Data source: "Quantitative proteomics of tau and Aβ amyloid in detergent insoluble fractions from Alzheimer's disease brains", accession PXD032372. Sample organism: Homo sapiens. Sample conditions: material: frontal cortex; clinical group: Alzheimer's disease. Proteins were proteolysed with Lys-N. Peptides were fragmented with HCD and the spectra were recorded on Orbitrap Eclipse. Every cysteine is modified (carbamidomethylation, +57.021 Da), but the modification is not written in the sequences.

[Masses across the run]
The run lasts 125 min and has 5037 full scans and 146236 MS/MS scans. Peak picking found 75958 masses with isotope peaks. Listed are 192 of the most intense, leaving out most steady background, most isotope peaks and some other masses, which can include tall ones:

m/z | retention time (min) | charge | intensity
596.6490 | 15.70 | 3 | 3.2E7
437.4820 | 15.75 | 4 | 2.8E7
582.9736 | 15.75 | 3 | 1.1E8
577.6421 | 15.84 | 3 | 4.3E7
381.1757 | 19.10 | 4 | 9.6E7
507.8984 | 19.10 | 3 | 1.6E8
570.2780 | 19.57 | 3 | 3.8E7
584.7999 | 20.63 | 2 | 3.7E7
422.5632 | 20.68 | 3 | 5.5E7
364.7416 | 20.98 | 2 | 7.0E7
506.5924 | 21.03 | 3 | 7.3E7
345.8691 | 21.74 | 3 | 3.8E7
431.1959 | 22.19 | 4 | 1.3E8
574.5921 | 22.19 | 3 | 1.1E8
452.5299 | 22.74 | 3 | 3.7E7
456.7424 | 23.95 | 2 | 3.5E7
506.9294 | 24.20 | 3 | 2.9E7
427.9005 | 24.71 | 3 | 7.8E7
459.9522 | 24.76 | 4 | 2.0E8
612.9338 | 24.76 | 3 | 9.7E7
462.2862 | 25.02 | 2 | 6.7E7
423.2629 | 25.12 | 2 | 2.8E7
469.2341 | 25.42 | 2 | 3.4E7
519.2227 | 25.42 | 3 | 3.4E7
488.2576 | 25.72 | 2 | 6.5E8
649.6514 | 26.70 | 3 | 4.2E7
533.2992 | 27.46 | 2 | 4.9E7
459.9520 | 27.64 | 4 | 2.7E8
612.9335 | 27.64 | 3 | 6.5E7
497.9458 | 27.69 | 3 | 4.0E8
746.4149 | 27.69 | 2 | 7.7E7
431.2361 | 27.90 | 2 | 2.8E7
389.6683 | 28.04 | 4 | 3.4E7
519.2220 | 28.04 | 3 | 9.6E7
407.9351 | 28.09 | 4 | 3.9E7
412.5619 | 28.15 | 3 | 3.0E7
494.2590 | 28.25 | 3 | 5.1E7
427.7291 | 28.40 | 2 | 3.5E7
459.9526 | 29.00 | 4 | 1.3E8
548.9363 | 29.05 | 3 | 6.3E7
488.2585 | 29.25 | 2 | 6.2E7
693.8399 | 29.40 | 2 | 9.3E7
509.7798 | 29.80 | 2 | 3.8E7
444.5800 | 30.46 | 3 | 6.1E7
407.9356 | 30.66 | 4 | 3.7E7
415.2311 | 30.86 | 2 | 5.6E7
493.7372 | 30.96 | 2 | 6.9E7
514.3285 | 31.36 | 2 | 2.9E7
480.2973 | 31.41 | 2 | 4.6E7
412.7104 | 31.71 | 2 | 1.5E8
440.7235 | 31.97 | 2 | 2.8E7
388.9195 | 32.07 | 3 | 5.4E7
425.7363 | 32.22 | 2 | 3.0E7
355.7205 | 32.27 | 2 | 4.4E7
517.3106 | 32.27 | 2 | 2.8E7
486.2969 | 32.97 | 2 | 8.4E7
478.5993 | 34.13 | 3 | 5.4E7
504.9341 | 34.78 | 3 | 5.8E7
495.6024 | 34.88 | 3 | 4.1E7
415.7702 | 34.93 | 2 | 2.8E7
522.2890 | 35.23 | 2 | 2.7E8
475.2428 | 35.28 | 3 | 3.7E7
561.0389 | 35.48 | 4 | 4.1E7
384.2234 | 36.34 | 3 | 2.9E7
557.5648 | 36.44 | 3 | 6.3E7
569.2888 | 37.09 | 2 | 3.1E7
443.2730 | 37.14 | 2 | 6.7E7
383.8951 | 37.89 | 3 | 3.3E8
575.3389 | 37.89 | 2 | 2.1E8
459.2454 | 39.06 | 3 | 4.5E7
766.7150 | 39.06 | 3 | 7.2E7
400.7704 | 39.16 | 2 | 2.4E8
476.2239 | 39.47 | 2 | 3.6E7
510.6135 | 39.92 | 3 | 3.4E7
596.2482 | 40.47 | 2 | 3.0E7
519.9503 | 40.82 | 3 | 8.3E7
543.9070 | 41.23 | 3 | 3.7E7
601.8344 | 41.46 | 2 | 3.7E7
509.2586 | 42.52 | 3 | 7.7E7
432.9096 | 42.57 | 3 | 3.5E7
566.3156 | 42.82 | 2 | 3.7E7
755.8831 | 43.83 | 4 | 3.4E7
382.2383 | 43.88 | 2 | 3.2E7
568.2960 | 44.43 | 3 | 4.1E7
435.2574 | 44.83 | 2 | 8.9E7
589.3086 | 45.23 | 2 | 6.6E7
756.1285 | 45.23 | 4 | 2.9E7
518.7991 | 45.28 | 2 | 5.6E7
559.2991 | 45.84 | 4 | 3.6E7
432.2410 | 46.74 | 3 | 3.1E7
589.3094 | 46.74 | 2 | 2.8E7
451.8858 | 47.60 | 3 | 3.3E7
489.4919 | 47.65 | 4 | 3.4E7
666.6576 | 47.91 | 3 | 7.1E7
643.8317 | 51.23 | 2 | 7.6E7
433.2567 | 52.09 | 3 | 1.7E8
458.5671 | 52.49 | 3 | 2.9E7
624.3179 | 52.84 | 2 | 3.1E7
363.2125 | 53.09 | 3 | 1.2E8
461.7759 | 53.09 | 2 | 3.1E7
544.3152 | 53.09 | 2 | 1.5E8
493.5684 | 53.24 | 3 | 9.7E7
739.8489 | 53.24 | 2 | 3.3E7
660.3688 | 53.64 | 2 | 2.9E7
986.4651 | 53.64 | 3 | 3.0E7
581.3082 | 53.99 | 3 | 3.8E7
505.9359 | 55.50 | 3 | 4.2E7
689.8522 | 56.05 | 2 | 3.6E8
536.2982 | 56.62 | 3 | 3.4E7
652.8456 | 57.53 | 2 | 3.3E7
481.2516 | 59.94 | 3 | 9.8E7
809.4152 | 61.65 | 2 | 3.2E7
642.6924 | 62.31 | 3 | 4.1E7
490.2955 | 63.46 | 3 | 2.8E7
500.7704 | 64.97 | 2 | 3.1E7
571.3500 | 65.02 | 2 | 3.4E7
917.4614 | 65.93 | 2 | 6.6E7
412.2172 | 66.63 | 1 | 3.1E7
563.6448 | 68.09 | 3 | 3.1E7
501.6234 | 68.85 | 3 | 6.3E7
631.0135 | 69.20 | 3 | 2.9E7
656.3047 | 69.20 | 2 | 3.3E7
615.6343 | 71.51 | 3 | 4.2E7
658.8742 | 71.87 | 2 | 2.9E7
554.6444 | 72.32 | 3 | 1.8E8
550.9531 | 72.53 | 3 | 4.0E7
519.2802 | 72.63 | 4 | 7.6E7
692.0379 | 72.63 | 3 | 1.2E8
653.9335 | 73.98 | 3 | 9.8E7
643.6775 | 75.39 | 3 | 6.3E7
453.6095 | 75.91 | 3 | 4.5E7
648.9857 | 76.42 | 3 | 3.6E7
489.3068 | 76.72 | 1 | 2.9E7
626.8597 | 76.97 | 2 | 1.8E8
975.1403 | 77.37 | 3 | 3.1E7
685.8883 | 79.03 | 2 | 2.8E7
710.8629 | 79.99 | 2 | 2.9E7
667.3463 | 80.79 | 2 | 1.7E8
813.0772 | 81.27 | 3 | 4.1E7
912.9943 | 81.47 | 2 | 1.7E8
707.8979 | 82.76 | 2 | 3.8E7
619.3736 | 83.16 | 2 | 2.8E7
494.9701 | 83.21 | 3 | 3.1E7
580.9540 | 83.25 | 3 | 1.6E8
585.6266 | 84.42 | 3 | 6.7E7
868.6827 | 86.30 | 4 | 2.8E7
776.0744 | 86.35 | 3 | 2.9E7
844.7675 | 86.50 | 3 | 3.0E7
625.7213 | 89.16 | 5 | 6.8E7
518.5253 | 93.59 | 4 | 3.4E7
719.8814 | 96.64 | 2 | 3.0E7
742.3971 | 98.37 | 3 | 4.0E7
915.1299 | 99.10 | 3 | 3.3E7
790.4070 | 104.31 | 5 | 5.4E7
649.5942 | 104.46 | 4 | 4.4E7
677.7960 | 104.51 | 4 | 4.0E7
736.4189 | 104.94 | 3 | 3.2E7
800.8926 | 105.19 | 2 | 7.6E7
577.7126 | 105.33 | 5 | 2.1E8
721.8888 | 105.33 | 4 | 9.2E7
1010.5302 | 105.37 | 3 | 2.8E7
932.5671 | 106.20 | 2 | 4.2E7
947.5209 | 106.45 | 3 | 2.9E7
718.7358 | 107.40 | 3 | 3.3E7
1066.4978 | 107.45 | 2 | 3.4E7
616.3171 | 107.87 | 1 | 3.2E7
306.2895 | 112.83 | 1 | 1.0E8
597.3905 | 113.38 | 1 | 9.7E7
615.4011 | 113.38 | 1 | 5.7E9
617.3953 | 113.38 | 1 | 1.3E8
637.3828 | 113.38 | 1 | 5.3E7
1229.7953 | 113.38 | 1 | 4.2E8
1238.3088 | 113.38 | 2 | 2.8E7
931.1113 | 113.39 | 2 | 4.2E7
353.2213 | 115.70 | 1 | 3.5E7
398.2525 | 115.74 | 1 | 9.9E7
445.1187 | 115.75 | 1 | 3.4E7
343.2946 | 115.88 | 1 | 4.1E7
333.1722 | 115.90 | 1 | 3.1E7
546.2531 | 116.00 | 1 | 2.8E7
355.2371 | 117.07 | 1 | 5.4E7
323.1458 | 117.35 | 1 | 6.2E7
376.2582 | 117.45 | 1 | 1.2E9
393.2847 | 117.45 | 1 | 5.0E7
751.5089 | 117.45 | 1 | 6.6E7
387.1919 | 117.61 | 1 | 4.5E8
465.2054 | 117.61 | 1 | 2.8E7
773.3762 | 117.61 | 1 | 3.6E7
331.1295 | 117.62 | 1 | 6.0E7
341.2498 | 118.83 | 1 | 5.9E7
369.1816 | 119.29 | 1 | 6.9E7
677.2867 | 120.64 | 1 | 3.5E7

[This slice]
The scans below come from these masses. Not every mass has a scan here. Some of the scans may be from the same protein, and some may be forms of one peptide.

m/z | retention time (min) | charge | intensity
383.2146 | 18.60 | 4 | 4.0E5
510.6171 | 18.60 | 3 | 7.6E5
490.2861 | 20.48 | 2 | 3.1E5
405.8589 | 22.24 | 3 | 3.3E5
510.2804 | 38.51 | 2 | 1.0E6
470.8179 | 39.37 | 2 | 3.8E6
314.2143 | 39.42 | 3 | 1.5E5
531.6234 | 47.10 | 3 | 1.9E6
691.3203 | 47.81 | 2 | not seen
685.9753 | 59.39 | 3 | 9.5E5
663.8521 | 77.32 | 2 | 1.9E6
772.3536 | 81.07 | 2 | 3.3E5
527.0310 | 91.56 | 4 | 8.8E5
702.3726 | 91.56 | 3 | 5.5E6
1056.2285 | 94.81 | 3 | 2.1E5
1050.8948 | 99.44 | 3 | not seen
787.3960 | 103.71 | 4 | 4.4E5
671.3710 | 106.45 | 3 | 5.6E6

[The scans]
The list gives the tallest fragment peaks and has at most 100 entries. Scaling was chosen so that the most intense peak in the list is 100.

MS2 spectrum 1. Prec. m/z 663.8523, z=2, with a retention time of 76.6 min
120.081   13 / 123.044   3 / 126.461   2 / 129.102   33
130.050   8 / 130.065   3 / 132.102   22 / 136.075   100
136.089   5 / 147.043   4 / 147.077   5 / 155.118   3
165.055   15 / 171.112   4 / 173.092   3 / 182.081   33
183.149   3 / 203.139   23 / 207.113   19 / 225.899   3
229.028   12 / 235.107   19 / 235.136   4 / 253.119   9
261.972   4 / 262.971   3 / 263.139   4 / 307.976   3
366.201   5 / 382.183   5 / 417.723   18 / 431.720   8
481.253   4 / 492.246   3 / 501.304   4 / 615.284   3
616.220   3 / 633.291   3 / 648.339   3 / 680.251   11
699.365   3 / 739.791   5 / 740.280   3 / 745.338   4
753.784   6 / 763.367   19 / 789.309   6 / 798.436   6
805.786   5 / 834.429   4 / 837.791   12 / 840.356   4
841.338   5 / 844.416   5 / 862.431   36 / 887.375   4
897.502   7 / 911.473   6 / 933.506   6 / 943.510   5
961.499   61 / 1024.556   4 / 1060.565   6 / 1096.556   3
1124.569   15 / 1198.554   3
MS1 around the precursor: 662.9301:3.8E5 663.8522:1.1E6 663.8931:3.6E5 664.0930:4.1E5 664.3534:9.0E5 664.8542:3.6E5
Proposed sequence: KTVTAM[Oxidation]DVVYAL
Conf.: near certain
Alternative assignments: none
Protein: Histone H4 (H4C1, P62805)
Peak annotations: 132.102 y1, 136.075 imm Y, 173.092 internal TA, 203.139 y2, 207.113 internal YA-CO, 235.107 internal YA, 263.139 internal VY, 366.201 y3, 382.183 b7++, 431.720 b8++, 481.253 b9++, 501.304 b5, 648.339 b6, 699.365 b7-CH4SO, 763.367 b7, 798.436 b8-CH4SO, 844.416 b8-H2O, 862.431 b8, 897.502 b9-CH4SO, 933.506 a9, 961.499 b9, 1060.565 b10-CH4SO, 1124.569 b10

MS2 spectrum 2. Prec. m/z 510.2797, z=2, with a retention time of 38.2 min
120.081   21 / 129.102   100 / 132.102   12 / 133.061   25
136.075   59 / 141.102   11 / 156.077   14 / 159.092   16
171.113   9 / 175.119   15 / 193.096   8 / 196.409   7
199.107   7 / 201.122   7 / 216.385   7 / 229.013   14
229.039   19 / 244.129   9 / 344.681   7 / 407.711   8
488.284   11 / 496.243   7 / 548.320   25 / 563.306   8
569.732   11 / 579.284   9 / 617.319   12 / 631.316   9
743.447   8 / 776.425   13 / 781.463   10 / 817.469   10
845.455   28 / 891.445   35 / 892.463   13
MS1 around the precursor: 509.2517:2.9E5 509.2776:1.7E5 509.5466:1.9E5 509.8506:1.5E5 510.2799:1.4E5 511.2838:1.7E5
Proposed sequence: KDEVPYLR
Conf.: very likely
Alternative assignments: none
Protein: Cytosol aminopeptidase (LAP3, P28838)
Peak annotations: 136.075 imm Y, 175.119 y1, 244.129 b2, 548.320 y4, 776.425 y6, 845.455 b7, 891.445 y7

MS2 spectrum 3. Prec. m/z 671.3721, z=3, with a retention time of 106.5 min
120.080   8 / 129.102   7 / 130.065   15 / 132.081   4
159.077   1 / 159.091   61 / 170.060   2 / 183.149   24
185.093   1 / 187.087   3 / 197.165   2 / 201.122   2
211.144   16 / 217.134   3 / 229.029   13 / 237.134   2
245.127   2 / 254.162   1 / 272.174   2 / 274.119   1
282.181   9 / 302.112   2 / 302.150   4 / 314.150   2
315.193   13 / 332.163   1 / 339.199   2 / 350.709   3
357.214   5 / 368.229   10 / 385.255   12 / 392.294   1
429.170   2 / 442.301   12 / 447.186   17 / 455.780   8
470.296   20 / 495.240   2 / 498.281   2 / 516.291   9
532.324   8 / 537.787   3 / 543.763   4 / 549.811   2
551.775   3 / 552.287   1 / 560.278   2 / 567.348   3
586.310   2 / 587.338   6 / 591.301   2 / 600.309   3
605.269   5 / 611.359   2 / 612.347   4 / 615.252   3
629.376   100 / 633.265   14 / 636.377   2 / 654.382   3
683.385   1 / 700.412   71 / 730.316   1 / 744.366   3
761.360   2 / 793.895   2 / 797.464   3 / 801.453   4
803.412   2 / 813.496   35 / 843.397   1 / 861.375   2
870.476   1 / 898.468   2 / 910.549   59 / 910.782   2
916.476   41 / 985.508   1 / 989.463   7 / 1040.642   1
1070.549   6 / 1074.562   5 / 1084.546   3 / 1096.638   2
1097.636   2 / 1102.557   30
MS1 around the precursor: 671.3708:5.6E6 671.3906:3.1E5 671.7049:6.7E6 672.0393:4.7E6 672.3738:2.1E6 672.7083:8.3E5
Proposed sequence: KIDIPSFDWPIAPFPRL
Conf.: near certain
Alternative assignments: none
Protein: 4-aminobutyrate aminotransferase, mitochondrial (ABAT, P80404)
Peak annotations: 120.080 imm F, 159.091 imm W, 183.149 internal IP-CO, 185.093 internal PS, 211.144 internal IP, 217.134 internal PF-CO, 245.127 internal PF, 254.162 internal PR, 274.119 internal DW-CO, 282.181 internal PIA, 302.112 internal DW, 315.193 y5++, 339.199 b3-H2O, 350.709 y6++, 357.214 b3, 368.229 y3-NH3, 385.255 y3, 442.301 a4, 447.186 internal PSFD, 455.780 y8++, 470.296 b4, 498.281 internal PFPR, 532.324 y4, 551.775 b9++, 567.348 b5, 591.301 b10-H2O++, 600.309 b10++, 612.347 y5-NH3, 629.376 y5, 633.265 internal PSFDW, 636.377 b6-H2O, 654.382 b6, 683.385 y6-NH3, 700.412 y6, 730.316 internal PSFDWP, 801.453 b7, 813.496 y7, 898.468 b8-H2O, 910.549 y8, 916.476 b8, 1074.562 a9, 1084.546 b9-H2O, 1096.638 y9, 1097.636 y9 isotope, 1102.557 b9

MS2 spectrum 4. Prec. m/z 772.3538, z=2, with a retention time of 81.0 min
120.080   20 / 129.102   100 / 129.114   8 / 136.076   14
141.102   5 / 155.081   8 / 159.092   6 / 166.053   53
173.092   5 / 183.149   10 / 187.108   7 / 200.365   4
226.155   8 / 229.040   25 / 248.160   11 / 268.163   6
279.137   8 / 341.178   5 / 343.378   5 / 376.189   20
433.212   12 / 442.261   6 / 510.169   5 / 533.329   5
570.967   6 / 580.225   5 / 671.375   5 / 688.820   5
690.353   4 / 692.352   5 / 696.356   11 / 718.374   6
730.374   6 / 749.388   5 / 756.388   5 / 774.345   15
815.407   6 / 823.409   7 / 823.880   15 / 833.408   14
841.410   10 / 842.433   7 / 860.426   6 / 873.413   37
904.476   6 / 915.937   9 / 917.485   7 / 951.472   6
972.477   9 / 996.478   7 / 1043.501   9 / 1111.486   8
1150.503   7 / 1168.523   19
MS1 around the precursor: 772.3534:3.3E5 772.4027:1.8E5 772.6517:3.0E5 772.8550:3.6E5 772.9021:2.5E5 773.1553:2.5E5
Proposed sequence: KVDVEFDYDGPLM[Oxidation]
Conf.: near certain
Alternative assignments: none
Protein: 4-aminobutyrate aminotransferase, mitochondrial (ABAT, P80404)
Peak annotations: 120.080 imm F, 136.076 imm Y, 166.053 y1, 268.163 internal GPL, 279.137 y2, 376.189 y3, 433.212 y4, 442.261 b4, 718.374 b6, 815.407 b7-H2O, 833.408 b7, 996.478 b8, 1111.486 b9, 1150.503 b10-H2O, 1168.523 b10

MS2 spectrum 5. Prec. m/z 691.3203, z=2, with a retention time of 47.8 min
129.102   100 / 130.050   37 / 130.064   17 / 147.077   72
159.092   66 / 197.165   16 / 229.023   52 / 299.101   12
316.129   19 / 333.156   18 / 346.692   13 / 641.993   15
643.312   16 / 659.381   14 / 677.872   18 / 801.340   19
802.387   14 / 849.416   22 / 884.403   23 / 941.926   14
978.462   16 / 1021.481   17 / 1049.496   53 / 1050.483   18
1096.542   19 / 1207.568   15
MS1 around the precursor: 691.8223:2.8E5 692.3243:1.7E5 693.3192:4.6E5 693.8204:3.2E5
Proposed sequence: KLYGSGDQEAWQ
Conf.: very likely
Alternative assignments: none
Protein: Cytosol aminopeptidase (LAP3, P28838)
Peak annotations: 130.050 y1-NH3, 147.077 y1, 159.092 imm W, 316.129 y2-NH3, 333.156 y2, 849.416 b8, 978.462 b9, 1049.496 b10

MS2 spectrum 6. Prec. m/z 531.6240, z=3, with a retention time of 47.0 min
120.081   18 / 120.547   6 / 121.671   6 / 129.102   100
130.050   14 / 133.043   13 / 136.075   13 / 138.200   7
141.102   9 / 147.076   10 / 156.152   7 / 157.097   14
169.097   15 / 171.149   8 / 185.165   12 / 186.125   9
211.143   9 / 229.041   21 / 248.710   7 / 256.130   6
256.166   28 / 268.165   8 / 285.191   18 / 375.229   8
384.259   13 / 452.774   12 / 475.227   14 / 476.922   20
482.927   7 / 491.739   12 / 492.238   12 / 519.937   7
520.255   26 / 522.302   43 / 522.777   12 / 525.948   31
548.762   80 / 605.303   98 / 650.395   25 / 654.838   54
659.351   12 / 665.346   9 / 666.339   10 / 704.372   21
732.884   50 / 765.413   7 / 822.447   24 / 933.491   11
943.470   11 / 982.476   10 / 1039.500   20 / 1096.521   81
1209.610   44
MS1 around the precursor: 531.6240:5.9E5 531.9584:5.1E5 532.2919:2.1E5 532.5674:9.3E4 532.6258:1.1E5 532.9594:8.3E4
Proposed sequence: KGVVLGGCGDKSIRF
Conf.: near certain
Alternative assignments: none
Protein: 4-aminobutyrate aminotransferase, mitochondrial (ABAT, P80404)
Peak annotations: 120.081 imm F, 129.102 internal GV-CO, 133.043 imm C(cam), 157.097 internal GV, 169.097 b2-NH3, 186.125 b2, 256.166 internal GVV, 268.165 b3-NH3, 285.191 b3, 384.259 b4, 491.739 y8++, 492.238 y8++ isotope, 520.255 y9++, 522.302 y4, 525.948 prec-NH3+++, 548.762 y10++, 605.303 y11++, 650.395 y5, 654.838 y12++, 704.372 y13++, 732.884 y14++, 765.413 y6, 822.447 y7, 943.470 b10, 982.476 y8, 1039.500 y9, 1096.521 y10, 1209.610 y11

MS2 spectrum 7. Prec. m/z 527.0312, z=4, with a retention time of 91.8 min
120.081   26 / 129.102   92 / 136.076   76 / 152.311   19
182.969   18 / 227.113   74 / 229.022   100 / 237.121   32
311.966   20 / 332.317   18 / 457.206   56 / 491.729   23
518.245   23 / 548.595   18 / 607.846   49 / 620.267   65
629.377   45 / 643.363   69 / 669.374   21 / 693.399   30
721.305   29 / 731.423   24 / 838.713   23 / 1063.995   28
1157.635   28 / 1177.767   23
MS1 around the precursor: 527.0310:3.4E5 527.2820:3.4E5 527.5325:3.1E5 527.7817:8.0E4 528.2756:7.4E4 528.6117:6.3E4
Proposed sequence: KVFLENVIRDAVTYTEHA
Conf.: very likely
Alternative assignments: none
Protein: Histone H4 (H4C1, P62805)
Peak annotations: 120.081 imm F, 136.076 imm Y, 227.113 y2, 457.206 y4, 607.846 b10++, 620.267 y5, 643.363 b11++, 721.305 y6

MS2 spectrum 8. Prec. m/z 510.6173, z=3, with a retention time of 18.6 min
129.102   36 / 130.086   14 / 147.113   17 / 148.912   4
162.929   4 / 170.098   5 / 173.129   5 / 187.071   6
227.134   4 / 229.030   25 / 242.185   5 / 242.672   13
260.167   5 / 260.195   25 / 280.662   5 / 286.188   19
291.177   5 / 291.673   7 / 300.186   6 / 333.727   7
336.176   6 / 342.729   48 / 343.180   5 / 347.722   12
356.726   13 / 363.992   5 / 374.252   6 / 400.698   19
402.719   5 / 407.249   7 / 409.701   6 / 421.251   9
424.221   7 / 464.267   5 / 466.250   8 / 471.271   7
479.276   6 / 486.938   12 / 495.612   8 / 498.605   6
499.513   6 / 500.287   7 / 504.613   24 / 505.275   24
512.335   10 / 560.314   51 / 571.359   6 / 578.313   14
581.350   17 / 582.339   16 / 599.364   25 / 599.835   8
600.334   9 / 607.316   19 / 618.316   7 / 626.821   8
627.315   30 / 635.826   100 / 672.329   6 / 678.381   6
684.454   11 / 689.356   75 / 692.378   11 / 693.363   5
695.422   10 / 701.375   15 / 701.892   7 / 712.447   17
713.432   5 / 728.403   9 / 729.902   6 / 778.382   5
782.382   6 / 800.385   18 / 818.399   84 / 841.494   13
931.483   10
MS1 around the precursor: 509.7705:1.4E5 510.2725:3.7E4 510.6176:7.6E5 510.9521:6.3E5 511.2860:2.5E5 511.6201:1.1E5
Proposed sequence: KRQVSIEEGERKA
Conf.: near certain
Alternative assignments: none
Protein: Ras-related protein Rab-6A (RAB6A, P20340) (or a close relative)
Peak annotations: 187.071 internal EG, 280.662 y5++, 291.177 b5-H2O++, 291.673 b5-NH3++, 300.186 b5++, 336.176 y6-H2O++, 347.722 b6-H2O++, 356.726 b6++, 374.252 y3, 400.698 y7-H2O++, 409.701 y7++, 421.251 b7++, 466.250 y8++, 471.271 internal RQVS, 504.613 prec-H2O+++, 505.275 b9-H2O++, 512.335 b4, 560.314 y5, 581.350 b5-H2O, 582.339 b5-NH3, 599.364 b5, 672.329 y6-NH3, 684.454 a6, 689.356 y6, 692.378 y12-H2O++, 695.422 b6-NH3, 701.375 y12++, 712.447 b6, 800.385 y7-H2O, 818.399 y7, 841.494 b7, 931.483 y8

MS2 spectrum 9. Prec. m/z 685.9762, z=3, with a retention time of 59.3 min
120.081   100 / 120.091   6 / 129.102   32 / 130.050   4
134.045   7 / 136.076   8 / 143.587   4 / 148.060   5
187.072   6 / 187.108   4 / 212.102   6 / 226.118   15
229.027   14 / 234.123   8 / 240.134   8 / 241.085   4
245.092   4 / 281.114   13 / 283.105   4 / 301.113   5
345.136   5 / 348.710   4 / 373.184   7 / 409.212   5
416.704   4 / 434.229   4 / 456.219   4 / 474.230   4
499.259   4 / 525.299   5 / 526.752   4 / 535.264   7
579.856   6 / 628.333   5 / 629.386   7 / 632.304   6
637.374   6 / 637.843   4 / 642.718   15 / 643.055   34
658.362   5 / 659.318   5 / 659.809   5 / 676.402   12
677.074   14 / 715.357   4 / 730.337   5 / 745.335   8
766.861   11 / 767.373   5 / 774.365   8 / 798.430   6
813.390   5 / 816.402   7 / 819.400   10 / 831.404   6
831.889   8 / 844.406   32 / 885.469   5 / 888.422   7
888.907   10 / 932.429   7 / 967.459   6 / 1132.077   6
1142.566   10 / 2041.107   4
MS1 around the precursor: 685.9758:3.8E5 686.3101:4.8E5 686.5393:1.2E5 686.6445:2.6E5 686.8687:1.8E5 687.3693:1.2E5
Proposed sequence: KEKEDDVPQFTSAGENFD
Conf.: very likely
Alternative assignments: none
Protein: Cytosol aminopeptidase (LAP3, P28838)
Peak annotations: 120.081 imm F, 134.045 y1, 240.134 b2-H2O, 281.114 y2, 283.105 internal GEN-H2O, 301.113 internal GEN, 526.752 b9-NH3++, 535.264 b9++, 632.304 internal PQFTSA, 659.318 b11++, 745.335 b6, 766.861 b14++, 844.406 b7, 888.422 b16++

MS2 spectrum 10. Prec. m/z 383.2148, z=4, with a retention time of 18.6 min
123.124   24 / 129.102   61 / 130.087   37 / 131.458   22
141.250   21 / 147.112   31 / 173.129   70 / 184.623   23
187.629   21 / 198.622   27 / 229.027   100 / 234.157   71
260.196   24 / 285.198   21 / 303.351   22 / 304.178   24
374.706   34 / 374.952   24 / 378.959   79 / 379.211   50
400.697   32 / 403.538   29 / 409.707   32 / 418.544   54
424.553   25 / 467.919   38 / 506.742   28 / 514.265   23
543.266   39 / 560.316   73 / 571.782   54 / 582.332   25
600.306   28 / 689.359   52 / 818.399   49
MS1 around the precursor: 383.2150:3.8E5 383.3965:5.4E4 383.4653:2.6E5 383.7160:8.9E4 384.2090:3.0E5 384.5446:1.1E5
The same neutral mass as scan 8, at another charge and at about the same time. Recurring here: that scan's y5, y6, y7 and y7++.
Proposed sequence: KRQVSIEEGERKA
Conf.: near certain
Alternative assignments: none
Protein: Ras-related protein Rab-6A (RAB6A, P20340) (or a close relative)
Peak annotations: 187.629 y3++, 198.622 b3-NH3++, 285.198 b2, 378.959 prec-NH3++++, 379.211 prec-NH3++++ isotope, 400.697 y7-H2O++, 409.707 y7++, 467.919 y12+++, 560.316 y5, 582.332 b5-NH3, 689.359 y6, 818.399 y7

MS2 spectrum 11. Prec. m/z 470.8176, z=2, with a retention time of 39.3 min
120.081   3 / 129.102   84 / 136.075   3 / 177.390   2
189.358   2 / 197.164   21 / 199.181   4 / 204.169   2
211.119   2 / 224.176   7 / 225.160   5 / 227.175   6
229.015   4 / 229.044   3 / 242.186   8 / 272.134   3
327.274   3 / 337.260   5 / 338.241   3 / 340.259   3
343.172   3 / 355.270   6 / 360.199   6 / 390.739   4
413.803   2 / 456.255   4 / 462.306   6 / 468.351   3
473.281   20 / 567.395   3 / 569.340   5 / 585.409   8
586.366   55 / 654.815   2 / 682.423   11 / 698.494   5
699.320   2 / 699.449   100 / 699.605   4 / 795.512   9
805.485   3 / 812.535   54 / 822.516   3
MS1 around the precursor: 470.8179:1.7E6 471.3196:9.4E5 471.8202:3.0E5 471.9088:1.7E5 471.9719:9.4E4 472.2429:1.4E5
Proposed sequence: KLILIARN
Conf.: near certain
Alternative assignments: none
Protein: 4-aminobutyrate aminotransferase, mitochondrial (ABAT, P80404)
Peak annotations: 199.181 internal LI-CO, 224.176 b2-H2O, 225.160 b2-NH3, 227.175 internal LI, 242.186 b2, 272.134 y2-NH3, 327.274 a3, 337.260 b3-H2O, 338.241 b3-NH3, 340.259 internal LIL, 343.172 y3-NH3, 355.270 b3, 360.199 y3, 456.255 y4-NH3, 462.306 prec-NH3++, 468.351 b4, 473.281 y4, 569.340 y5-NH3, 586.366 y5, 682.423 y6-NH3, 699.449 y6, 795.512 y7-NH3, 812.535 y7

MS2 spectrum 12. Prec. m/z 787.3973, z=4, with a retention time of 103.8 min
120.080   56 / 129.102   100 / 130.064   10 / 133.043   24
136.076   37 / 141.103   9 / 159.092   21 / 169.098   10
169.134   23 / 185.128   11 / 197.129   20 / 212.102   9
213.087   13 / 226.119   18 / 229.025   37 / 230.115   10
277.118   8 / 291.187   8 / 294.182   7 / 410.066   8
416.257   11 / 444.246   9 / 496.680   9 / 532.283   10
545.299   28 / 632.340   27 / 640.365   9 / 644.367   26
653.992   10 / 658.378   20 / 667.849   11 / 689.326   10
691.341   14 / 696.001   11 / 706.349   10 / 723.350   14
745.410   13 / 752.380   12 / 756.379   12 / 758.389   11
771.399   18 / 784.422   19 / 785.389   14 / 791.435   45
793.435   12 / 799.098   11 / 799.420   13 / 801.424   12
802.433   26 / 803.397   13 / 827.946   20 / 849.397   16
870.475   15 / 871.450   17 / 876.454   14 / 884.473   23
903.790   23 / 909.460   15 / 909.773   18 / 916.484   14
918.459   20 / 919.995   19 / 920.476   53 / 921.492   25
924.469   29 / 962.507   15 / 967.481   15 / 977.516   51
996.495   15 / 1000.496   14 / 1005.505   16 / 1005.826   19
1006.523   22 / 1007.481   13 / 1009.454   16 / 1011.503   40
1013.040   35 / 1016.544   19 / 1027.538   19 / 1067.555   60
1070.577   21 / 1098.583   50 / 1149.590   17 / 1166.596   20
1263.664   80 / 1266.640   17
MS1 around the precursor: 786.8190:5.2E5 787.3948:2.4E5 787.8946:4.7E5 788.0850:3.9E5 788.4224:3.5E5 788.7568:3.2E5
Proposed sequence: KTIQVDNTDAEGRLILADALCYAHTFNP
Conf.: very likely
Alternative assignments: none
Protein: Cytosol aminopeptidase (LAP3, P28838)
Peak annotations: 120.080 imm F, 133.043 imm C(cam), 136.076 imm Y, 212.102 y2-H2O, 213.087 y2-NH3, 230.115 y2, 706.349 b13-NH3++, 771.399 b14++, 799.420 b7, 803.397 y14++, 827.946 b15++, 849.397 y7, 884.473 b16++, 919.995 b17++, 977.516 b18++, 1013.040 b19++, 1149.590 b21++, 1266.640 b23++

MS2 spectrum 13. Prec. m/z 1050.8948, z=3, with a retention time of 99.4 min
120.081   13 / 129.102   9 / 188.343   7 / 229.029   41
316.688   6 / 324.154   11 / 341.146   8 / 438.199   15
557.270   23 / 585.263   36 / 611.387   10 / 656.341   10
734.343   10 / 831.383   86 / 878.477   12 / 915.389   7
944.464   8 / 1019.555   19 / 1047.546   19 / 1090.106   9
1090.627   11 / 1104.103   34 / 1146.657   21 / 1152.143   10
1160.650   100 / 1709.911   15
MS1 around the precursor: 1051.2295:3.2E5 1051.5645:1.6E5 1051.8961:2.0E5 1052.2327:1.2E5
Proposed sequence: KLIQQPQNASMFVNRPALGILPPENFVE
Conf.: toss-up
Alternative assignments: none
Protein: 4-aminobutyrate aminotransferase, mitochondrial (ABAT, P80404), if the peptide is right
Peak annotations: 120.081 imm F, 324.154 internal PPE, 341.146 internal PEN, 438.199 internal PPEN, 585.263 internal PPENF, 611.387 b5, 734.343 y6, 831.383 y7, 878.477 b15++, 944.464 y8, 1104.103 b20++, 1152.143 b21-NH3++, 1160.650 b21++

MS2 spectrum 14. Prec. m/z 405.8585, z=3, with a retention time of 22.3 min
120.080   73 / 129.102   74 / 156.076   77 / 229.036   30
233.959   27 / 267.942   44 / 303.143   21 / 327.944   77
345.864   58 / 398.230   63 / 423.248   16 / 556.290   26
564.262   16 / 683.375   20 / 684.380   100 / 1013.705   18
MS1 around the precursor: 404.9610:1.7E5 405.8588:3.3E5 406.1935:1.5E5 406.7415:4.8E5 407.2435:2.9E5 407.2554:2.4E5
Proposed sequence: KKM[Oxidation]M[Oxidation]TGGFFH
Conf.: very likely
Alternative assignments: none
Protein: 4-aminobutyrate aminotransferase, mitochondrial (ABAT, P80404)
Peak annotations: 120.080 imm F, 129.102 b2++, 156.076 y1, 303.143 y2, 564.262 y5

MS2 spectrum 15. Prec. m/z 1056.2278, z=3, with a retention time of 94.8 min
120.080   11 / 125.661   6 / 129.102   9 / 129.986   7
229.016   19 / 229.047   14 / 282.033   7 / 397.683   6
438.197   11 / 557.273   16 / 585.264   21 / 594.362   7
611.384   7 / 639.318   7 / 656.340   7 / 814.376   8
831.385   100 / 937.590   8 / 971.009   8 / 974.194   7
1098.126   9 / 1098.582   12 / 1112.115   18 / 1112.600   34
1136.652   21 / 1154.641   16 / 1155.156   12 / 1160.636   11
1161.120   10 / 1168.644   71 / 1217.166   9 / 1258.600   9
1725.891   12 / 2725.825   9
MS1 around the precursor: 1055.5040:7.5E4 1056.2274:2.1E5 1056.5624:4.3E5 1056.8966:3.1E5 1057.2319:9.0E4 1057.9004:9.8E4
Proposed sequence: KLIQQPQNASM[Oxidation]FVNRPALGILPPENFVE
Conf.: toss-up
Alternative assignments: none
Protein: 4-aminobutyrate aminotransferase, mitochondrial (ABAT, P80404), if the peptide is right
Peak annotations: 120.080 imm F, 438.197 internal PPEN, 585.264 internal PPENF, 594.362 b5-NH3, 611.384 b5, 831.385 y7, 1168.644 b21++, 1217.166 b22++

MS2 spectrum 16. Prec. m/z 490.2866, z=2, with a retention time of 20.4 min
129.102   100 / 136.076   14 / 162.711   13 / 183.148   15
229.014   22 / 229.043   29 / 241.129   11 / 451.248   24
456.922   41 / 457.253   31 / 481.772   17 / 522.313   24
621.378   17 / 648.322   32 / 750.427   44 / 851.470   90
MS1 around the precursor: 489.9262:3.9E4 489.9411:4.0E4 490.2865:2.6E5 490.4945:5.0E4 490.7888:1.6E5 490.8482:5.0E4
Proposed sequence: KTEVHIRP
Conf.: near certain
Alternative assignments: none
Protein: Cytosol aminopeptidase (LAP3, P28838)
Peak annotations: 481.772 prec-NH3++, 522.313 y4, 621.378 y5, 750.427 y6, 851.470 y7

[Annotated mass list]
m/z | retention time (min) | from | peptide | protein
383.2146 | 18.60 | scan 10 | KRQVSIEEGERKA | RAB6A (or a close relative)
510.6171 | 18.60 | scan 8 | KRQVSIEEGERKA | RAB6A (or a close relative)
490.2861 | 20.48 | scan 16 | KTEVHIRP | LAP3
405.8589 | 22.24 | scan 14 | KKM[Oxidation]M[Oxidation]TGGFFH | ABAT
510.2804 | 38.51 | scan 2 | KDEVPYLR | LAP3
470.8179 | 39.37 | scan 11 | KLILIARN | ABAT
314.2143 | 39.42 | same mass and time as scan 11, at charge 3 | KLILIARN | ABAT
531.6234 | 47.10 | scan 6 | KGVVLGGCGDKSIRF | ABAT
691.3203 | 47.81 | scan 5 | KLYGSGDQEAWQ | LAP3
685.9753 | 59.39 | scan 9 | KEKEDDVPQFTSAGENFD | LAP3
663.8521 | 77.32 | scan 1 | KTVTAM[Oxidation]DVVYAL | H4C1
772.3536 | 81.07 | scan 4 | KVDVEFDYDGPLM[Oxidation] | ABAT
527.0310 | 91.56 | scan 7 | KVFLENVIRDAVTYTEHA | H4C1
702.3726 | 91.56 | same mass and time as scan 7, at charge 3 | KVFLENVIRDAVTYTEHA | H4C1
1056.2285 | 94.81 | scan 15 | KLIQQPQNASM[Oxidation]FVNRPALGILPPENFVE (uncertain) | ABAT, if the peptide is right
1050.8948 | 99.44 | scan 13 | KLIQQPQNASMFVNRPALGILPPENFVE (uncertain) | ABAT, if the peptide is right
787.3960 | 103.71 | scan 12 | KTIQVDNTDAEGRLILADALCYAHTFNP | LAP3
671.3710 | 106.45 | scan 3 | KIDIPSFDWPIAPFPRL | ABAT

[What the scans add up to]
- Scans 1 and 7: 2 peptides of Histone H4 (H4C1, P62805). These scans cover residues 60-77 and 80-91 of its 103 residues.
- Scans 2, 5, 9, 12 and 16: 5 peptides of Cytosol aminopeptidase (LAP3, P28838). These scans cover residues 43-60, 176-187, 229-236, 356-383 and 489-496 of its 519 residues.
- Scans 3, 4, 6, 11 and 14: 5 peptides of 4-aminobutyrate aminotransferase, mitochondrial (ABAT, P80404). These scans cover residues 34-46, 235-251, 357-366 and 452-474 of its 500 residues. Scans 13 and 15 may belong here too.